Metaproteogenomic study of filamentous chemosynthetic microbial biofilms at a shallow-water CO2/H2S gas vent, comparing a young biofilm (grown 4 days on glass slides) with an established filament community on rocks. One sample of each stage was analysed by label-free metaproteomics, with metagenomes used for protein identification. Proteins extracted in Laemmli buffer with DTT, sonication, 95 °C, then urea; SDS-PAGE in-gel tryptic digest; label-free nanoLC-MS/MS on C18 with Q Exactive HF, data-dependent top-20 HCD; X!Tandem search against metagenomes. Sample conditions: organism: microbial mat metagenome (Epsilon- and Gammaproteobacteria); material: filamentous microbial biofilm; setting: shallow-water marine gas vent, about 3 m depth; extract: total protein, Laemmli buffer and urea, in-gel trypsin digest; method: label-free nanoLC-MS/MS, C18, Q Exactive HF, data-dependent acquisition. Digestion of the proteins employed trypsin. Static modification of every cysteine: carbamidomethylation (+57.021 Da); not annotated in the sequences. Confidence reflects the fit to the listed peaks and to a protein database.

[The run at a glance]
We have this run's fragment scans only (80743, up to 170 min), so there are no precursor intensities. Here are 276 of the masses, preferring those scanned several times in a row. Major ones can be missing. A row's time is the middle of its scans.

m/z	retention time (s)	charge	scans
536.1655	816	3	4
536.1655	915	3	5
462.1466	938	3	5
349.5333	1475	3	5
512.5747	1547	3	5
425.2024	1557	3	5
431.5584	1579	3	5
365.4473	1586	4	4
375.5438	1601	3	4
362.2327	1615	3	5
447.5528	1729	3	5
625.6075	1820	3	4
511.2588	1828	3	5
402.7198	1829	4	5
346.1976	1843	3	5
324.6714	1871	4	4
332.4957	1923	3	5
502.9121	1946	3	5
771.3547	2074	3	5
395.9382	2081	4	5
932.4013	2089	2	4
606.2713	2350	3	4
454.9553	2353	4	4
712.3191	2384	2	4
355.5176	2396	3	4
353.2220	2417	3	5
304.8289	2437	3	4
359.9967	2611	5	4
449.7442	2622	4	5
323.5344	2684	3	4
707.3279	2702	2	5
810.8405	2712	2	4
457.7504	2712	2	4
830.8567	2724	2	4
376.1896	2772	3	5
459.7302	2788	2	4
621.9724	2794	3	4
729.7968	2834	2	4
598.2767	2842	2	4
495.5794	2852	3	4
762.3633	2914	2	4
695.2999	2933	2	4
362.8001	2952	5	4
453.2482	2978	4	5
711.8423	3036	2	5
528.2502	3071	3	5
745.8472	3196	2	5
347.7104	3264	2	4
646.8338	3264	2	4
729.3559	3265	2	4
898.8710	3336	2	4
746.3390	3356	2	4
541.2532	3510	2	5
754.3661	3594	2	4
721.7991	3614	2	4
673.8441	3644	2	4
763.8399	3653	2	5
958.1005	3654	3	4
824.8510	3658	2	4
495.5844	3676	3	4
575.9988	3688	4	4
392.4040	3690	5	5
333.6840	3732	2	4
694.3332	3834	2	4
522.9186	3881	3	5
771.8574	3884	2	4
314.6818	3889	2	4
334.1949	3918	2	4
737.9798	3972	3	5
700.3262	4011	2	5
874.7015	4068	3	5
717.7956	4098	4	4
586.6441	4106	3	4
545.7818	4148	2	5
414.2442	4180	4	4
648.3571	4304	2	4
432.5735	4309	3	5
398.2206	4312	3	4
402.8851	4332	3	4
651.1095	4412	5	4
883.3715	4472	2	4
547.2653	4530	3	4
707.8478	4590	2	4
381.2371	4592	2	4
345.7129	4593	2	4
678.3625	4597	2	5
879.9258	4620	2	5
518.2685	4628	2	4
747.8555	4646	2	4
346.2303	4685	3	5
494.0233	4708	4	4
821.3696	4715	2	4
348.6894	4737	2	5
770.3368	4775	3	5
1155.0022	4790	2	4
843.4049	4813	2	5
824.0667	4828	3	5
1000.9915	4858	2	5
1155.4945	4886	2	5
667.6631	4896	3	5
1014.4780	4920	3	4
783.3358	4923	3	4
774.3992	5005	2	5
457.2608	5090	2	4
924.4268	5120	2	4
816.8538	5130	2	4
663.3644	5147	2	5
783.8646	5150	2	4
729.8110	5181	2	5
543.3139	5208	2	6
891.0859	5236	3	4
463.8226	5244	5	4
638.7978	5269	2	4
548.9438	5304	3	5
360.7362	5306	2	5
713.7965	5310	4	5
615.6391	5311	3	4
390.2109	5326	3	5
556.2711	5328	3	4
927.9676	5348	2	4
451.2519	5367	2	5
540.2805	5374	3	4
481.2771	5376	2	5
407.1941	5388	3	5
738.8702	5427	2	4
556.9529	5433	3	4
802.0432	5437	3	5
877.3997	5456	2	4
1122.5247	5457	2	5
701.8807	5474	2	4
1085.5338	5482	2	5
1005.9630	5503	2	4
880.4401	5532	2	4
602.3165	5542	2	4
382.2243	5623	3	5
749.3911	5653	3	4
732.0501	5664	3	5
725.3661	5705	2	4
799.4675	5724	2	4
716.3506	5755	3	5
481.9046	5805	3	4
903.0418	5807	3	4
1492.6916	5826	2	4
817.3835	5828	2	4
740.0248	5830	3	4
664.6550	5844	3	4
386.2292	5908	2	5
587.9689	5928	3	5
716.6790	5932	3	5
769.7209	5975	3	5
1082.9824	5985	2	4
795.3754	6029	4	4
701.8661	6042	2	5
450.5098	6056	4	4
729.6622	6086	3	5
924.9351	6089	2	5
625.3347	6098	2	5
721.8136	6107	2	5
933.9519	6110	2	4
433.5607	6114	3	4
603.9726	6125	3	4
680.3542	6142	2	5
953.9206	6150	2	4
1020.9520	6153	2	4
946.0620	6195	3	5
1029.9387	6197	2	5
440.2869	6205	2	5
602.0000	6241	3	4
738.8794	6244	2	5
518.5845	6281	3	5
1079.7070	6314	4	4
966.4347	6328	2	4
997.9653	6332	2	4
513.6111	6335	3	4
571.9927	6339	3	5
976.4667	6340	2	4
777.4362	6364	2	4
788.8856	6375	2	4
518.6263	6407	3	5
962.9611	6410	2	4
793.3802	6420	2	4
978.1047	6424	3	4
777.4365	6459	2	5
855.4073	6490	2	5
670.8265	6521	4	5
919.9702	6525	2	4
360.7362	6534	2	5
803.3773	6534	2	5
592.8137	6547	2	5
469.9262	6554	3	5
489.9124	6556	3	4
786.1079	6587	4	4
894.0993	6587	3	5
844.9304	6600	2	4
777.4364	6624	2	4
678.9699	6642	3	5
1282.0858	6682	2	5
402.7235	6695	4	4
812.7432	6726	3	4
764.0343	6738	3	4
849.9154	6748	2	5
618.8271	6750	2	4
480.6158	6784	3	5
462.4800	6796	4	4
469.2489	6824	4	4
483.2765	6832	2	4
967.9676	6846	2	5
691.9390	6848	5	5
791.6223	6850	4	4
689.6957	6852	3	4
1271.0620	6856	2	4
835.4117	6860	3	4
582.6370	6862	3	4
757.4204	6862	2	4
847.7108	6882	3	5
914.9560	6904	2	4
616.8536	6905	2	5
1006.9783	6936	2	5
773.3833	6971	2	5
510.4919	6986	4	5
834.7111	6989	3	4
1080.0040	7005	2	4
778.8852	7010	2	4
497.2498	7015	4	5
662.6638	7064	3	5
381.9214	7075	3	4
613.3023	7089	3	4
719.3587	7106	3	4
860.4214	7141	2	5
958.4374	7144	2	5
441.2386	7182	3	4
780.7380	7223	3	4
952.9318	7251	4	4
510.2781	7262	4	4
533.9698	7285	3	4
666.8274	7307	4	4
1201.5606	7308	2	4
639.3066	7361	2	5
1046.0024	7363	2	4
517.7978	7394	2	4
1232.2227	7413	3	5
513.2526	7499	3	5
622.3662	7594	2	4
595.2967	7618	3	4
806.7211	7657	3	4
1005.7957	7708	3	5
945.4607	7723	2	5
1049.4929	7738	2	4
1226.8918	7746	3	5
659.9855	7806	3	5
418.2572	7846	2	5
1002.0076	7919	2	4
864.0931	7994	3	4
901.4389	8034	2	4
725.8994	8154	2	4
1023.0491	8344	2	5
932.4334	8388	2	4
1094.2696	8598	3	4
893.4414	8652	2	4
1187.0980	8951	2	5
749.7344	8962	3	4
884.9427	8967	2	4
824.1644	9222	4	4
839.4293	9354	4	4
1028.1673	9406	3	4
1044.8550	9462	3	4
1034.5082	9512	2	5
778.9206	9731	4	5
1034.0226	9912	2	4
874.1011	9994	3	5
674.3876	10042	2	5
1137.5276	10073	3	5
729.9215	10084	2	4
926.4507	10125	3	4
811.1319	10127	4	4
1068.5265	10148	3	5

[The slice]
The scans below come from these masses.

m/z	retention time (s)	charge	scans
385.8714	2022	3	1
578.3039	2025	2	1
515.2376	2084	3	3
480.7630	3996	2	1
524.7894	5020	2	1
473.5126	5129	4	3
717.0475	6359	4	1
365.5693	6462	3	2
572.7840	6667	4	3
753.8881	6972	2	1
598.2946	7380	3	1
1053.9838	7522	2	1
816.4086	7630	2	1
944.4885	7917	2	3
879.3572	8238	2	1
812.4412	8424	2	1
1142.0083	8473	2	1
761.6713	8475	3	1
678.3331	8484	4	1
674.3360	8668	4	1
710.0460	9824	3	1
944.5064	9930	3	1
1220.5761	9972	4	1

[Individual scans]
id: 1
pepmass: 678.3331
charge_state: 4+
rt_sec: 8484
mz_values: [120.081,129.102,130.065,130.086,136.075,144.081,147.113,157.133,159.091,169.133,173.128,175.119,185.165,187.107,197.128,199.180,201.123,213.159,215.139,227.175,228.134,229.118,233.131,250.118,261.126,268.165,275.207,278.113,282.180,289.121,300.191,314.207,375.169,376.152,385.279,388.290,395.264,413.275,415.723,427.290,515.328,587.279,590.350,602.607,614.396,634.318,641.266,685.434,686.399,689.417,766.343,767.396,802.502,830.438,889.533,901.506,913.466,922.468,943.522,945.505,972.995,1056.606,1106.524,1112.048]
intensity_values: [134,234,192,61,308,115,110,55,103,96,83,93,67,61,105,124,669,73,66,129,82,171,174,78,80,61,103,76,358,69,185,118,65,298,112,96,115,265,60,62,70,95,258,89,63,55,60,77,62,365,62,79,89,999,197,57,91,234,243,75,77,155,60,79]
Proposed peptide: no confident match

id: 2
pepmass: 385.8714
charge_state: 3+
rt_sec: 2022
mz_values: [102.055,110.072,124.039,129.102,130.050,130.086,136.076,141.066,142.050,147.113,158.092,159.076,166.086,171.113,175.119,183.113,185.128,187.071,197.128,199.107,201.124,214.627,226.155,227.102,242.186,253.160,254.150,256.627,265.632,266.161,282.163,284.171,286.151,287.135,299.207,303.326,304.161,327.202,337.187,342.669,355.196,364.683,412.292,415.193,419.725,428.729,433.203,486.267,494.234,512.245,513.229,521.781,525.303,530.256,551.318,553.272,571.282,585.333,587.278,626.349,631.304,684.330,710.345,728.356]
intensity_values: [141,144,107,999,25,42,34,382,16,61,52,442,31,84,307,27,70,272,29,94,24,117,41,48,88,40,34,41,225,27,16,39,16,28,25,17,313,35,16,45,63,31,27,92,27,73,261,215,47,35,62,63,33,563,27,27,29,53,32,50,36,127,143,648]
Proposed peptide: GEIKPTPEER
Conf.: 99%
Peak labels: 102.055 E immonium, 158.092 y1-NH3+, 159.076 a2+, 171.113 int. PT-CO, 175.119 y1+, 187.071 b2+, 199.107 int. PT, 214.627 b4++, 226.155 int. KP, 227.102 int. PE, 242.186 int. IK, 254.150 b5-H2O++, 256.627 y4-H2O++, 265.632 y4++, 286.151 y2-H2O+, 287.135 y2-NH3+, 304.161 y2+, 327.202 int. KPT, 364.683 y6++, 415.193 y3-H2O+, 419.725 y7-H2O++, 428.729 y7++, 433.203 y3+, 512.245 y4-H2O+, 513.229 y4-NH3+, 525.303 b5+, 530.256 y4+, 626.349 b6+, 631.304 y5+, 710.345 y6-H2O+, 728.356 y6+

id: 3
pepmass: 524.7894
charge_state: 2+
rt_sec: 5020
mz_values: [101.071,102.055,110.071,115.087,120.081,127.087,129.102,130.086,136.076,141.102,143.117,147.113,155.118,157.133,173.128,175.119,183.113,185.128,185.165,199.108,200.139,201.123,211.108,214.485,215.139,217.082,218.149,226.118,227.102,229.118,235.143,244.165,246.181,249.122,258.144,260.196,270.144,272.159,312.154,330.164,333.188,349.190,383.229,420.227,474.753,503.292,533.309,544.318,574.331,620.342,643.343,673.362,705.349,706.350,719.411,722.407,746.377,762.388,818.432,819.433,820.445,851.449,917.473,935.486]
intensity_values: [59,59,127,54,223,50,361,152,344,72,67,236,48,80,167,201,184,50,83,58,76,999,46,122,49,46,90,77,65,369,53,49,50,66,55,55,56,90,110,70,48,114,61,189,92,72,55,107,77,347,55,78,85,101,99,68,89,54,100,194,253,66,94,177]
Proposed peptide: IDTVSIAMAK
Conf.: 99%
Peak labels: 129.102 y1-H2O+, 130.086 y1-NH3+, 147.113 y1+, 157.133 int. IA-CO, 185.128 int. IA, 200.139 y2-H2O+, 201.123 a2+, 211.108 b2-H2O+, 217.082 int. DT, 218.149 y2+, 229.118 b2+, 272.159 int. SIA, 312.154 b3-H2O+, 330.164 b3+, 349.190 y3+, 420.227 y4+, 533.309 y5+, 620.342 y6+, 719.411 y7+, 917.473 y9-H2O+, 935.486 y9+

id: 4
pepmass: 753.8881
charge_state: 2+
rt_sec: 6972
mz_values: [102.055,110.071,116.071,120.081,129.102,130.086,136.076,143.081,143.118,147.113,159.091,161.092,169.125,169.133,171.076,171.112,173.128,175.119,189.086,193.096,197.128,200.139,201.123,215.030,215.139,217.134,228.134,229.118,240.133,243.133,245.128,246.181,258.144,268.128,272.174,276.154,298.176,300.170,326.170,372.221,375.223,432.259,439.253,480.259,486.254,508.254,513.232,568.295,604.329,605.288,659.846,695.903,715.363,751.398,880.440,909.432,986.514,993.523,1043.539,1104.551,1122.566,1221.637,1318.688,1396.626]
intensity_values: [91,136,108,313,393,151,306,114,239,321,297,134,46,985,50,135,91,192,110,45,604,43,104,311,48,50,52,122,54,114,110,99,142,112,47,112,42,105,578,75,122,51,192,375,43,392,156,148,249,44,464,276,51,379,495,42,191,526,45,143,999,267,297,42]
Proposed peptide: STPVELEFTQVEK
Conf.: 99%
Peak labels: 102.055 E immonium, 120.081 F immonium, 129.102 y1-H2O+, 130.086 y1-NH3+, 147.113 y1+, 161.092 a2+, 169.133 int. PV-CO, 171.076 b2-H2O+, 189.086 b2+, 197.128 int. PV, 200.139 int. QV-CO, 201.123 int. VE-CO, 215.139 int. EL-CO, 228.134 int. QV, 229.118 int. VE, 243.133 int. EL, 258.144 a3+, 268.128 b3-H2O+, 276.154 y2+, 298.176 int. TPV, 326.170 int. PVE, 375.223 y3+, 439.253 int. PVEL, 486.254 y4-NH3+, 568.295 int. PVELE, 604.329 y5+, 659.846 y11++, 715.363 int. PVELEF, 751.398 y6+, 880.440 y7+, 993.523 y8+, 1104.551 y9-H2O+, 1122.566 y9+, 1221.637 y10+, 1318.688 y11+

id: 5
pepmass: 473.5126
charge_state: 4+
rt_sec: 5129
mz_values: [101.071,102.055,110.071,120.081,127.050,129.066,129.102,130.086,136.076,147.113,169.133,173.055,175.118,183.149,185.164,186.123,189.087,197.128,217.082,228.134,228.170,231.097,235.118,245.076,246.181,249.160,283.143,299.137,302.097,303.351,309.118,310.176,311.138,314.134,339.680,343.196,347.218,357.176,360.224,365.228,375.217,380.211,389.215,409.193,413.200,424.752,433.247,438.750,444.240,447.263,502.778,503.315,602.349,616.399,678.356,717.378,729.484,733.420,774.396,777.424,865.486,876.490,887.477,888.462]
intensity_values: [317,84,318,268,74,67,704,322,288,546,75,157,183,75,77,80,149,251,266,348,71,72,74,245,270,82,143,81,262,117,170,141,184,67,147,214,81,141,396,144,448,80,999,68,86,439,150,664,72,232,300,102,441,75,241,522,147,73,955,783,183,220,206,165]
Proposed peptide: not identified

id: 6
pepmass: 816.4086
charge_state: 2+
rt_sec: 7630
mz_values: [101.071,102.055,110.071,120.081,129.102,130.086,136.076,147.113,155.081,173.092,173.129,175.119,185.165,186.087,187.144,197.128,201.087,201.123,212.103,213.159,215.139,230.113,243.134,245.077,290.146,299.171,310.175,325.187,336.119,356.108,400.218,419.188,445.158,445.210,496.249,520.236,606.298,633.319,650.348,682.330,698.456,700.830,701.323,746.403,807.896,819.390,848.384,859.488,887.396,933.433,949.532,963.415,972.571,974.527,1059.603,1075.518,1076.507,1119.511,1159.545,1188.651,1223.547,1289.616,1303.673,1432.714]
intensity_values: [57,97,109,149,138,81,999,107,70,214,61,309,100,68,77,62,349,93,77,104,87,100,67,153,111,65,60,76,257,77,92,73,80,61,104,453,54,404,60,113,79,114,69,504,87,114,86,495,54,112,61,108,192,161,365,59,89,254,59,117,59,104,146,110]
Proposed peptide: LTQGIWNHWSFSR
Conf.: 99%
Peak labels: 101.071 Q immonium, 110.071 H immonium, 120.081 F immonium, 175.119 y1+, 187.144 a2+, 197.128 b2-H2O+, 215.139 b2+, 299.171 int. QGI, 325.187 b3-H2O+, 400.218 b4+, 496.249 y4+, 682.330 y5+, 700.830 y11-NH3++, 807.896 precursor-NH3++, 819.390 y6+, 933.433 y7+, 1119.511 y8+, 1289.616 y10+

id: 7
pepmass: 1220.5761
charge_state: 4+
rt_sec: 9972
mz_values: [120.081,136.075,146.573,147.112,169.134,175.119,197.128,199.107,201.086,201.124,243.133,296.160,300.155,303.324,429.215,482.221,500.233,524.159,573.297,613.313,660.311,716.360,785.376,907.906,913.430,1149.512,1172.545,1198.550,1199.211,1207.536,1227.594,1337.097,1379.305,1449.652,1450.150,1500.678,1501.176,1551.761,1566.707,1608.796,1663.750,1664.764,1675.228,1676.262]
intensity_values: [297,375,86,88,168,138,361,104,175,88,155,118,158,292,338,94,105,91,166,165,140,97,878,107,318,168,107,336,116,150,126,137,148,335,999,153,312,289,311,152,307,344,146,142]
Proposed peptide: not identified

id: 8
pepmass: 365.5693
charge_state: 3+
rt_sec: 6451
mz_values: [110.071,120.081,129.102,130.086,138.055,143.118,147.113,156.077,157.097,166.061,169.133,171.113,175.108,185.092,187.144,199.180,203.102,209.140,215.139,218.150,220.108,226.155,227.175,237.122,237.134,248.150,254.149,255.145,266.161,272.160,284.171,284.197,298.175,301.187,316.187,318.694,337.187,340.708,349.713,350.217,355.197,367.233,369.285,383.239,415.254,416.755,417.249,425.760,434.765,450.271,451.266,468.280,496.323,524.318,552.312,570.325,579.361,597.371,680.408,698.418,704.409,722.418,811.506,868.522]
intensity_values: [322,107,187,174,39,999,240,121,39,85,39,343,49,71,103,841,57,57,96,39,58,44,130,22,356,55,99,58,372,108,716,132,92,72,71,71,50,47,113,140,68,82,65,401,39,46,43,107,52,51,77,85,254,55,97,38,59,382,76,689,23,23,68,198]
Proposed peptide: LLGLTTIVHK
Conf.: 99%
Peak labels: 110.071 H immonium, 129.102 y1-H2O+, 130.086 y1-NH3+, 143.118 int. LG-CO, 147.113 y1+, 171.113 int. LG, 175.108 int. TT-CO, 185.092 int. TT-H2O, 187.144 int. LT-CO, 199.180 a2+, 203.102 int. TT, 209.140 int. VH-CO, 215.139 int. LT, 227.175 b2+, 237.134 int. VH, 254.149 int. GLT-H2O, 266.161 y2-H2O+, 272.160 int. GLT, 284.171 y2+, 284.197 b3+, 298.175 int. LTT-H2O, 316.187 int. LTT, 340.708 y6-H2O++, 349.713 y6++, 350.217 int. IVH, 383.239 y3+, 415.254 int. TTIV, 425.760 y8-H2O++, 434.765 y8++, 451.266 int. TIVH, 496.323 y4+, 579.361 y5-H2O+, 597.371 y5+, 680.408 y6-H2O+, 698.418 y6+, 811.506 y7+, 868.522 y8+

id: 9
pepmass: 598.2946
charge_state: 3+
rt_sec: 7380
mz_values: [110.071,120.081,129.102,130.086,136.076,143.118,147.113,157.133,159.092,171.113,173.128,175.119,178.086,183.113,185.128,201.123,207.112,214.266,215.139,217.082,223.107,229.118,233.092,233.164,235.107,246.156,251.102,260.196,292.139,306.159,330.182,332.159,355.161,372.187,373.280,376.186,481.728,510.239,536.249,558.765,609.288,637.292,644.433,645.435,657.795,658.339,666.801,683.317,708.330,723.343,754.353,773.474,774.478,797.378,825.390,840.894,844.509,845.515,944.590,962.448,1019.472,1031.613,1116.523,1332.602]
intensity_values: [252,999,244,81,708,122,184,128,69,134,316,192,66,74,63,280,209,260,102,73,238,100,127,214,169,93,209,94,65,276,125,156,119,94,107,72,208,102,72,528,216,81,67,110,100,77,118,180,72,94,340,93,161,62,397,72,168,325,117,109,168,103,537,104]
Proposed peptide: ISFIDTPGHAAFTEMR
Conf.: 99%
Peak labels: 110.071 H immonium, 120.081 F immonium, 173.128 a2+, 175.119 y1+, 183.113 b2-H2O+, 201.123 b2+, 207.112 int. SF-CO, 217.082 int. DT, 229.118 int. ID, 235.107 int. SF, 292.139 int. PGH, 306.159 y2+, 330.182 b3-H2O+, 376.186 int. FID, 481.728 y8++, 510.239 y9++, 536.249 y4+, 558.765 y10++, 609.288 y11++, 657.795 y12-H2O++, 666.801 y12++, 683.317 y5+, 723.343 y13++, 754.353 y6+, 825.390 y7+, 962.448 y8+, 1019.472 y9+, 1116.523 y10+, 1332.602 y12+

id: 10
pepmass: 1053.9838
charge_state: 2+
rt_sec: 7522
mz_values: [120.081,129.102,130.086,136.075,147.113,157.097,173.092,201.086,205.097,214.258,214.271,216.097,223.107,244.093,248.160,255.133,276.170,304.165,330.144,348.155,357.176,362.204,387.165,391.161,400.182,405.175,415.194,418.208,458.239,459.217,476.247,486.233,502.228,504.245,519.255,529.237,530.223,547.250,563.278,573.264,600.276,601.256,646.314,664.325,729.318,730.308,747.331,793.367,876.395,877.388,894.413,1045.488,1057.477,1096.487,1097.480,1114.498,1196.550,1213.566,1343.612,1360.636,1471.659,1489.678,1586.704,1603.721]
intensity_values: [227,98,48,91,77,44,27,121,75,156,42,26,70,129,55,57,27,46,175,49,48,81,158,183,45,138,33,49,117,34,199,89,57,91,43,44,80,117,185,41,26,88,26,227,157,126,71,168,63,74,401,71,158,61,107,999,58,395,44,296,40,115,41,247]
Proposed peptide: EAFGVNEFVGYTETSNNTK
Conf.: 99%
Peak labels: 120.081 F immonium, 129.102 y1-H2O+, 130.086 y1-NH3+, 136.075 Y immonium, 147.113 y1+, 157.097 int. GV, 173.092 a2+, 201.086 b2+, 205.097 int. FG, 216.097 int. NT, 244.093 int. NE, 248.160 y2+, 304.165 int. FGV, 330.144 b3-H2O+, 348.155 b3+, 362.204 y3+, 387.165 b4-H2O+, 391.161 int. NEF, 400.182 int. GVNE, 405.175 b4+, 418.208 int. FGVN, 458.239 y4-H2O+, 459.217 y4-NH3+, 476.247 y4+, 486.233 b5-H2O+, 504.245 b5+, 563.278 y5+, 600.276 b6-H2O+, 601.256 b6-NH3+, 646.314 y6-H2O+, 664.325 y6+, 729.318 b7-H2O+, 730.308 b7-NH3+, 747.331 b7+, 793.367 y7+, 876.395 b8-H2O+, 1057.477 y9+, 1096.487 y10-H2O+, 1097.480 y10-NH3+, 1114.498 y10+, 1196.550 y11-NH3+, 1343.612 y12-NH3+, 1360.636 y12+, 1471.659 y13-H2O+, 1489.678 y13+, 1586.704 y14-NH3+, 1603.721 y14+

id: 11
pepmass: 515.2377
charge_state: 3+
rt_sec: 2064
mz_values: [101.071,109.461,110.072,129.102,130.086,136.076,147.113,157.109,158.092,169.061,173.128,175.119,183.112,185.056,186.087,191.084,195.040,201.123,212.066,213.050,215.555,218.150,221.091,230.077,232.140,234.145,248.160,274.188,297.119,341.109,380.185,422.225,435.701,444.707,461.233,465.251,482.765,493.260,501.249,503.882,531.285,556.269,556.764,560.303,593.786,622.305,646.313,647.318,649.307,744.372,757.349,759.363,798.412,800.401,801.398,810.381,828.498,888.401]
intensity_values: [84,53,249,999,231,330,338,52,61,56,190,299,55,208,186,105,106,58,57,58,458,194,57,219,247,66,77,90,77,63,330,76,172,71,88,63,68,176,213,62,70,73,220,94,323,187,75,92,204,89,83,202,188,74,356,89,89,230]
Proposed peptide: DNQGQIEHEASTSK
Conf.: 99%
Peak labels: 101.071 Q immonium, 110.072 H immonium, 129.102 y1-H2O+, 130.086 y1-NH3+, 147.113 y1+, 158.092 int. QG-CO, 186.087 int. QG, 212.066 b2-H2O+, 213.050 b2-NH3+, 230.077 b2+, 234.145 y2+, 341.109 b3-NH3+, 380.185 y7++, 422.225 y4+, 435.701 y8-H2O++, 444.707 y8++, 493.260 y5+, 501.249 y9++, 556.269 y10-H2O++, 556.764 y10-NH3++, 593.786 y11++, 622.305 y6+, 649.307 y12-NH3++, 759.363 y7+, 888.401 y8+

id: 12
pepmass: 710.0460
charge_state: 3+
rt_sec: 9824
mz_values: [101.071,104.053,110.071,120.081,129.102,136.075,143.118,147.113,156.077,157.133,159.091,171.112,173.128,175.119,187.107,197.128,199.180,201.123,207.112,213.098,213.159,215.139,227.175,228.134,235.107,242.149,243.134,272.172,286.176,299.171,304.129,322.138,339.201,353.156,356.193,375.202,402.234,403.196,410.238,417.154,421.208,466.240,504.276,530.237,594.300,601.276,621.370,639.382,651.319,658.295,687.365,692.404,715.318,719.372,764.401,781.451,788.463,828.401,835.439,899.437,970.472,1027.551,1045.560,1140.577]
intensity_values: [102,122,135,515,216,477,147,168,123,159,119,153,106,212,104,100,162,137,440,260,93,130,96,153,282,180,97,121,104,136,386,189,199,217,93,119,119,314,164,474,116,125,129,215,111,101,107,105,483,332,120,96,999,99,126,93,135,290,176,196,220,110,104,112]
Proposed peptide: AYSVVAAGVGLGLAALGGAIGM[Oxidation]GH
Conf.: 99%
Peak labels: 104.053 M immonium, 110.071 H immonium, 136.075 Y immonium, 143.118 int. VA-CO, 156.077 y1+, 171.112 int. VA, 187.107 int. SV, 207.112 a2+, 213.098 y2+, 228.134 int. AGV, 235.107 b2+, 242.149 int. VAA, 286.176 int. SVV, 299.171 int. VAAG, 304.129 b3-H2O+, 322.138 b3+, 353.156 y4-CH4SO+, 403.196 b4-H2O+, 417.154 y4+, 421.208 b4+, 466.240 y5-CH4SO+, 530.237 y5+, 594.300 y7-CH4SO+, 601.276 y6+, 651.319 y8-CH4SO+, 658.295 y7+, 715.318 y8+, 719.372 b8+, 764.401 y9-CH4SO+, 828.401 y9+, 835.439 y10-CH4SO+, 899.437 y10+, 970.472 y11+, 1027.551 b12-H2O+, 1045.560 b12+, 1140.577 y13+

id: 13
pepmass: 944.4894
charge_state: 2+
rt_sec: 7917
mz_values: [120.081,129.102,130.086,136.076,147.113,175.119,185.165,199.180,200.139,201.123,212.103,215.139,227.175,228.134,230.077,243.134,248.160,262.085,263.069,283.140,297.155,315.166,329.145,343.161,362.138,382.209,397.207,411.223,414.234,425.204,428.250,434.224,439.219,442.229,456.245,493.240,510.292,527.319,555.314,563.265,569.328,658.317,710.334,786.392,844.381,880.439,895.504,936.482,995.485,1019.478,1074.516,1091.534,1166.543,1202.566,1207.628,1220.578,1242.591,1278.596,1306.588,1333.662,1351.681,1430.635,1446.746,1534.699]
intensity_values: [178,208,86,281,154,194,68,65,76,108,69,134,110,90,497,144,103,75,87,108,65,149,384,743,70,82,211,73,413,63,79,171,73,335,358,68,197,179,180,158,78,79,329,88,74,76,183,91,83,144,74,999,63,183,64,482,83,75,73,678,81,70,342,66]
Proposed peptide: VN[Deamidated]NIIIEPNAVFEGETK
Conf.: 85%
Could also be: VNN[Deamidated]IIIEPNAVFEGETK 15%
Same sequence; the site is what is uncertain.
Peak labels, assuming the first: 120.081 F immonium, 129.102 y1-H2O+, 130.086 y1-NH3+, 147.113 y1+, 199.180 int. II-CO, 200.139 int. NI-CO, 212.103 int. PN, 215.139 int. IE-CO, 227.175 int. II, 228.134 int. NI, 230.077 int. N[Deamidated]N, 243.134 int. IE, 248.160 y2+, 283.140 int. PNA, 329.145 b3+, 343.161 int. N[Deamidated]NI, 382.209 int. PNAV, 414.234 a4+, 425.204 b4-NH3+, 434.224 y4+, 442.229 b4+, 456.245 int. N[Deamidated]NII, 527.319 a5+, 555.314 b5+, 563.265 y5+, 658.317 int. PNAVFE, 710.334 y6+, 880.439 y8+, 1074.516 y10-NH3+, 1091.534 y10+, 1202.566 y11-H2O+, 1220.578 y11+, 1333.662 y12+, 1446.746 y13+

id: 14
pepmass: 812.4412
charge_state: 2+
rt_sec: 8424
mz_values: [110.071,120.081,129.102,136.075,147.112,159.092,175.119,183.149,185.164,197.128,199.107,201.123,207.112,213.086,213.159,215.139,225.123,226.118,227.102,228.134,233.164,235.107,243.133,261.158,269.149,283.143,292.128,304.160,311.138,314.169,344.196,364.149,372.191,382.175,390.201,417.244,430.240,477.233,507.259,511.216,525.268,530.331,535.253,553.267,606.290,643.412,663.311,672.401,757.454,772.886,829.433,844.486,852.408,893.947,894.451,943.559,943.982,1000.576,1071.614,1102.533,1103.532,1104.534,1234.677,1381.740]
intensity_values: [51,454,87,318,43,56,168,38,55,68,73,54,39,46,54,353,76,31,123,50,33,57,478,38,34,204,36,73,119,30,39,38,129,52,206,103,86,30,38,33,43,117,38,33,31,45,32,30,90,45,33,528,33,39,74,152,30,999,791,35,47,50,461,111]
Proposed peptide: ELFYAGVSNIIIER
Conf.: 99%
Peak labels: 120.081 F immonium, 136.075 Y immonium, 175.119 y1+, 207.112 int. YA-CO, 215.139 a2+, 225.123 b2-H2O+, 228.134 int. NI, 233.164 int. LF-CO, 235.107 int. YA, 243.133 b2+, 261.158 int. LF, 283.143 int. FY-CO, 292.128 int. YAG, 304.160 y2+, 311.138 int. FY, 372.191 b3-H2O+, 382.175 int. FYA, 390.201 b3+, 417.244 y3+, 525.268 a4+, 530.331 y4+, 535.253 b4-H2O+, 553.267 b4+, 606.290 b5-H2O+, 643.412 y5+, 663.311 b6-H2O+, 757.454 y6+, 844.486 y7+, 943.559 y8+, 1000.576 y9+, 1071.614 y10+, 1234.677 y11+, 1381.740 y12+

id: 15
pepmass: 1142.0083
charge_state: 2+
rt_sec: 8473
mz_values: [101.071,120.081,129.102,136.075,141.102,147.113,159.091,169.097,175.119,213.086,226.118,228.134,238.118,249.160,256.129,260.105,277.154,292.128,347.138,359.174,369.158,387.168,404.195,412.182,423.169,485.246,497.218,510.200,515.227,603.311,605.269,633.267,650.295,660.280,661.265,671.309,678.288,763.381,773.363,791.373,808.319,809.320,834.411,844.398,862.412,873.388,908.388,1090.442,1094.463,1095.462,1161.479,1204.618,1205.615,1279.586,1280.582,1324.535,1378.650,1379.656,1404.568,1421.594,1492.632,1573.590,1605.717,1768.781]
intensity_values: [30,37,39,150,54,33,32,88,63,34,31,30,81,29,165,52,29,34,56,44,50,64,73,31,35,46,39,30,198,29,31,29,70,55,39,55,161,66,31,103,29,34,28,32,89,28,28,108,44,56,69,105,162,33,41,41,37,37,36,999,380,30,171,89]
Proposed peptide: PASM[Oxidation]QFLAPYAGCAMGEYFR
Conf.: 99%
Peak labels: 101.071 Q immonium, 120.081 F immonium, 136.075 Y immonium, 141.102 a2+, 169.097 b2+, 175.119 y1+, 228.134 a3+, 238.118 b3-H2O+, 256.129 b3+, 260.105 int. AMG, 292.128 int. YAG, 423.169 int. M[Oxidation]QF, 485.246 y3+, 510.200 int. SM[Oxidation]QF, 650.295 a6+, 660.280 b6-H2O+, 661.265 b6-NH3+, 671.309 y5+, 678.288 b6+, 763.381 a7+, 773.363 b7-H2O+, 791.373 b7+, 834.411 a8+, 844.398 b8-H2O+, 862.412 b8+, 873.388 y7+, 1090.442 y9+, 1161.479 y10+, 1324.535 y11+, 1404.568 y12-NH3+, 1421.594 y12+, 1492.632 y13+, 1605.717 y14+

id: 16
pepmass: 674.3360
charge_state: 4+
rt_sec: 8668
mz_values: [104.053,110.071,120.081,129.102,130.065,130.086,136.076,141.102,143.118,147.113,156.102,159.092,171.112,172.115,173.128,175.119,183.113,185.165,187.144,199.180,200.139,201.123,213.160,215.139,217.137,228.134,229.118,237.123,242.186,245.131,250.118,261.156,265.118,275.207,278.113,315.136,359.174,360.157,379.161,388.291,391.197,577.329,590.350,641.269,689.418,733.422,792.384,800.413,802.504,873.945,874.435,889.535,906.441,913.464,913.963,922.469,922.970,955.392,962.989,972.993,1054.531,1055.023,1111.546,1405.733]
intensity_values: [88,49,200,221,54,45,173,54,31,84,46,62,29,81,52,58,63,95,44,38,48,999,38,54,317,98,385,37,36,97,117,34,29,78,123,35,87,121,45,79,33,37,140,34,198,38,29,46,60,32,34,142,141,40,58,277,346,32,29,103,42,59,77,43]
Proposed peptide: DIMINYTPFGHSDWQSIVSD[Methyl]VKK
Conf.: 65%
Could also be: DIMINYTPFGHSDWQSIVSDVK[Methyl]K 15%
Same sequence; the site is what is uncertain.
Peak labels, assuming the first: 104.053 M immonium, 110.071 H immonium, 120.081 F immonium, 129.102 y1-H2O+, 130.086 y1-NH3+, 136.076 Y immonium, 147.113 y1+, 159.092 W immonium, 185.165 int. IV-CO, 200.139 int. IN-CO, 201.123 a2+, 213.160 int. IV, 217.137 int. IM-CO, 228.134 int. IN, 229.118 b2+, 237.123 int. YT-CO, 245.131 int. IM, 250.118 int. NY-CO, 265.118 int. YT, 275.207 y2+, 278.113 int. NY, 359.174 int. MIN, 360.157 b3+, 379.161 int. NYT, 391.197 int. INY, 590.350 y5+, 641.269 int. PFGHSD, 689.418 y6+, 800.413 y14++, 802.504 y7+, 873.945 y15++, 889.535 y8+, 913.464 y16-H2O++, 913.963 y16-NH3++, 922.469 y16++, 922.970 y16++ 13C, 972.993 y17++, 1054.531 y18++, 1111.546 y19++, 1405.733 y12+

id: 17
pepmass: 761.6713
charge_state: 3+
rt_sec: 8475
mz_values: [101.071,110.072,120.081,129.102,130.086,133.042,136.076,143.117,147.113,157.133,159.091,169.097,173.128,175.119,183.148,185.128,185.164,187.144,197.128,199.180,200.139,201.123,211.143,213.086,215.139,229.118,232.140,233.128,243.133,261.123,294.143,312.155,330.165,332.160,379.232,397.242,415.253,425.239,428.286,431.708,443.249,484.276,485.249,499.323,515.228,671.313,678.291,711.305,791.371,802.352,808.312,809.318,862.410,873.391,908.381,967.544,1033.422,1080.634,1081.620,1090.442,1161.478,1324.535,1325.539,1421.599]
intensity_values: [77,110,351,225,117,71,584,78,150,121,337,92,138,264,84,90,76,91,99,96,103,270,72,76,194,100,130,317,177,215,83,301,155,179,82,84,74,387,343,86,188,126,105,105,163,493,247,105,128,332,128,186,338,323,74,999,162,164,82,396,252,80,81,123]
The same neutral mass as scan 15, at another charge and at about the same time. Recurring here: that scan's y1+, y3+, y5+, y7+, y9+, y10+, y11+ and y12+.
Proposed peptide: PASM[Oxidation]QFLAPYAGCAMGEYFR
Conf.: 99%
Peak labels: 101.071 Q immonium, 120.081 F immonium, 133.042 C(cam) immonium, 136.076 Y immonium, 169.097 b2+, 175.119 y1+, 332.160 int. APY, 485.249 y3+, 671.313 y5+, 678.291 b6+, 711.305 y12++, 791.371 b7+, 802.352 y6+, 862.410 b8+, 873.391 y7+, 1033.422 y8+, 1090.442 y9+, 1161.478 y10+, 1324.535 y11+, 1325.539 y11+ 13C, 1421.599 y12+

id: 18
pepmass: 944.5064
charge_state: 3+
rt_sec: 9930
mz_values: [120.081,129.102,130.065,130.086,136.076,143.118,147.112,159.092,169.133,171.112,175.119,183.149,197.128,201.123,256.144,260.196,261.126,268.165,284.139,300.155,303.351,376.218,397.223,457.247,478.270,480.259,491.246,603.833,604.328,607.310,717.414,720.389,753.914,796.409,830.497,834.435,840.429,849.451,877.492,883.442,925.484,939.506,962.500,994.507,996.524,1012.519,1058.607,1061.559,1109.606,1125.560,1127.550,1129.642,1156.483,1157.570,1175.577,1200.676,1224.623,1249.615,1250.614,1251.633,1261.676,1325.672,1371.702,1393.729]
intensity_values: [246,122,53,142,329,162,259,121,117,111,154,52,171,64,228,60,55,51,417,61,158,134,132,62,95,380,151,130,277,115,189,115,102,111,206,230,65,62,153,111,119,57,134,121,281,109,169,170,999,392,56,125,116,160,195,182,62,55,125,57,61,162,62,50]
Proposed peptide: GITANHALFSYPVLM[Oxidation]AADILLLDTQK
Conf.: 99%
Peak labels: 120.081 F immonium, 129.102 y1-H2O+, 130.086 y1-NH3+, 136.076 Y immonium, 143.118 a2+, 147.112 y1+, 171.112 b2+, 300.155 int. ADI, 376.218 y3+, 457.247 int. PVLM[Oxidation], 491.246 y4+, 604.328 y5+, 717.414 y6+, 830.497 y7+, 925.484 b9+, 994.507 b10-H2O+, 1012.519 b10+, 1058.607 y9+, 1129.642 y10+, 1157.570 b11-H2O+, 1175.577 b11+, 1200.676 y11+, 1371.702 b13+

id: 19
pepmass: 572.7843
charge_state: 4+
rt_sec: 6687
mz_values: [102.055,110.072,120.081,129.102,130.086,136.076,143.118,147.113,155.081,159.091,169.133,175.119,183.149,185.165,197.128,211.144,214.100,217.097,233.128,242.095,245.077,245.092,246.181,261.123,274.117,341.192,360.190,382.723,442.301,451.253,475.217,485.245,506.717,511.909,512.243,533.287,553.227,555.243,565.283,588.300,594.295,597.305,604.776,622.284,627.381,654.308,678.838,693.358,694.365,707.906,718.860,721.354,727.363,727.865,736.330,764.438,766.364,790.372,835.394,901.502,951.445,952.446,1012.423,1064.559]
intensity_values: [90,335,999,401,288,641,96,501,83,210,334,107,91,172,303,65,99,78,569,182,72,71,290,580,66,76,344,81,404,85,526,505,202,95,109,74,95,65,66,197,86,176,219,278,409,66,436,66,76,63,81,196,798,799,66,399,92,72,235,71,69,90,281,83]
Proposed peptide: VPYVDFNPYEYHHGQPVVK
Conf.: 99%
Peak labels: 102.055 E immonium, 110.072 H immonium, 120.081 F immonium, 129.102 y1-H2O+, 130.086 y1-NH3+, 136.076 Y immonium, 147.113 y1+, 169.133 a2+, 197.128 b2+, 233.128 int. PY-CO, 246.181 y2+, 261.123 int. PY, 360.190 b3+, 382.723 y7++, 442.301 y4+, 451.253 y8++, 475.217 int. PYVD, 485.245 y12+++, 553.227 int. PYEY, 588.300 y10-H2O++, 597.305 y10++, 622.284 int. PYVDF, 627.381 y6+, 678.838 y11++, 693.358 a6+, 721.354 b6+, 727.363 y12++, 727.865 y12++ 13C, 736.330 int. PYVDFN, 764.438 y7+, 835.394 b7+, 901.502 y8+, 1064.559 y9+

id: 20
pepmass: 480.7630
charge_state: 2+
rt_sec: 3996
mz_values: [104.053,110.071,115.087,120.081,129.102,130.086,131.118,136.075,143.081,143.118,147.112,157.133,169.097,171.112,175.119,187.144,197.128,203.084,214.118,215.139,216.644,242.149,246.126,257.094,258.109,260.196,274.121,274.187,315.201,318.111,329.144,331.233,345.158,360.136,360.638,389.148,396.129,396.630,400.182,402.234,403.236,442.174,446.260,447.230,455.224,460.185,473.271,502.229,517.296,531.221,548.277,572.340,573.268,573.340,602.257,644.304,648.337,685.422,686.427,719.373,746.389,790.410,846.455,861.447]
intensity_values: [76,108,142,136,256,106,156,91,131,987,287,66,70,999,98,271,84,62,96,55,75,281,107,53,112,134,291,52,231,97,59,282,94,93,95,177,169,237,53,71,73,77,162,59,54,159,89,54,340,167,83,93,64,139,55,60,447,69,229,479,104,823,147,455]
Proposed peptide: VAAAMADALK
Conf.: 99%
Peak labels: 104.053 M immonium, 115.087 int. AA-CO, 129.102 y1-H2O+, 130.086 y1-NH3+, 143.081 int. AA, 143.118 a2+, 147.112 y1+, 171.112 b2+, 203.084 int. AM, 214.118 int. AAA, 242.149 b3+, 258.109 int. ADA, 260.196 y2+, 318.111 int. MAD, 331.233 y3+, 345.158 int. AAAM, 389.148 int. AMAD, 446.260 y4+, 517.296 y5+, 648.337 y6+, 719.373 y7+, 790.410 y8+, 861.447 y9+
Looks chimeric with: ICLVASPAK [z=2] - 274.121 b2+, 315.201 y3+, 402.234 y4+, 473.271 y5+, 572.340 y6+, 685.422 y7+

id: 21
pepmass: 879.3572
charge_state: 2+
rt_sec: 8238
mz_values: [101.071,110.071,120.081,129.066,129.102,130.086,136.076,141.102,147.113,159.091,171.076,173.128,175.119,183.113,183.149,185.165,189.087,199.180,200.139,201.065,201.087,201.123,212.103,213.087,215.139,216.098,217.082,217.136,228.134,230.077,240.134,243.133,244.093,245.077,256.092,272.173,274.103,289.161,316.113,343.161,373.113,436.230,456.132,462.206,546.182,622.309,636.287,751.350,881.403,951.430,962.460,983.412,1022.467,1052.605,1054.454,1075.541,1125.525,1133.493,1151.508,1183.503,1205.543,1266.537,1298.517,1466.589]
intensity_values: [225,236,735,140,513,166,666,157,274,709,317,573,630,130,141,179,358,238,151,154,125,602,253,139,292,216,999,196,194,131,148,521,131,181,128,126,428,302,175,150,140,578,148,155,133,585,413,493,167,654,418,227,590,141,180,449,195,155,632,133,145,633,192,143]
Proposed peptide: MDGWDEAAEEWFNR with an M+2 precursor
Conf.: 99%
Peak labels: 120.081 F immonium, 159.091 W immonium, 175.119 y1+, 289.161 y2+, 316.113 int. DEA, 436.230 y3+, 622.309 y4+, 751.350 y5+, 951.430 y7+, 1022.467 y8+, 1133.493 y9-H2O+, 1151.508 y9+, 1266.537 y10+

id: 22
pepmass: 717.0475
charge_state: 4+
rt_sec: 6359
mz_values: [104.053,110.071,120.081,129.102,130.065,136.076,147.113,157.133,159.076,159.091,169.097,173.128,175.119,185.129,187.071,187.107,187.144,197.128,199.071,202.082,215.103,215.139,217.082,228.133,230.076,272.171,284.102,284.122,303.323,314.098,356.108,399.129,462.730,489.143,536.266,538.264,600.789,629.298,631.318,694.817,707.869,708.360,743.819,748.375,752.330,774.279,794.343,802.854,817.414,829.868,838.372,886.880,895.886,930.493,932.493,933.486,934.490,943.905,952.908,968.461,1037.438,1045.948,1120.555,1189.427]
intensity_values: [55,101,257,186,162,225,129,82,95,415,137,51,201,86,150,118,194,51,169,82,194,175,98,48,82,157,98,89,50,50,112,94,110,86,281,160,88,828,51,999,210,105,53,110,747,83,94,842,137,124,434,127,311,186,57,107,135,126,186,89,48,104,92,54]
Proposed peptide: no confident match

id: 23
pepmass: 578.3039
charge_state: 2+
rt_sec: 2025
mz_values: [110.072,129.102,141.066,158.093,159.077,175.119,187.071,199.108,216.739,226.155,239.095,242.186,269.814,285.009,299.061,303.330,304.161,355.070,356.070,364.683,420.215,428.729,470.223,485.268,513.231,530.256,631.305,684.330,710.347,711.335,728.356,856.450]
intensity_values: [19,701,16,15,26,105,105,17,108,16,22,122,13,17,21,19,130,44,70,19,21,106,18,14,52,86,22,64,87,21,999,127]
The same neutral mass as scan 2, at another charge and at about the same time. Recurring here: that scan's b2+, y1+, y2+, y4+, y5+, y6+, y6++ and y7++.
Proposed peptide: GEIKPTPEER
Conf.: 99%
Peak labels: 158.093 y1-NH3+, 159.077 a2+, 175.119 y1+, 187.071 b2+, 199.108 int. PT, 226.155 int. KP, 242.186 int. IK, 304.161 y2+, 364.683 y6++, 420.215 y7-NH3++, 428.729 y7++, 485.268 y8++, 513.231 y4-NH3+, 530.256 y4+, 631.305 y5+, 710.347 y6-H2O+, 711.335 y6-NH3+, 728.356 y6+, 856.450 y7+

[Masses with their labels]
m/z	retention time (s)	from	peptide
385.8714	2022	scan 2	GEIKPTPEER
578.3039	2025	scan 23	GEIKPTPEER
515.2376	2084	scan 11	DNQGQIEHEASTSK
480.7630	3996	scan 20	VAAAMADALK
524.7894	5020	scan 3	IDTVSIAMAK
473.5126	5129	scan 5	unknown
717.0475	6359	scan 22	unknown
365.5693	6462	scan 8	LLGLTTIVHK
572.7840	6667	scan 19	VPYVDFNPYEYHHGQPVVK
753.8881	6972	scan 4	STPVELEFTQVEK
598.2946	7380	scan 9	ISFIDTPGHAAFTEMR
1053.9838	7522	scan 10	EAFGVNEFVGYTETSNNTK
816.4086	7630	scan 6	LTQGIWNHWSFSR
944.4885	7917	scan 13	VN[Deamidated]NIIIEPNAVFEGETK (site uncertain)
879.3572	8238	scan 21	MDGWDEAAEEWFNR with an M+2 precursor
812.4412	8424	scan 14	ELFYAGVSNIIIER
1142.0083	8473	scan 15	PASM[Oxidation]QFLAPYAGCAMGEYFR
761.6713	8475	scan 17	PASM[Oxidation]QFLAPYAGCAMGEYFR
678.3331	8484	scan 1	unknown
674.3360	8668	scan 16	DIMINYTPFGHSDWQSIVSD[Methyl]VKK (site uncertain)
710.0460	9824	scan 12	AYSVVAAGVGLGLAALGGAIGM[Oxidation]GH
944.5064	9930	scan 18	GITANHALFSYPVLM[Oxidation]AADILLLDTQK
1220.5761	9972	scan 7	unknown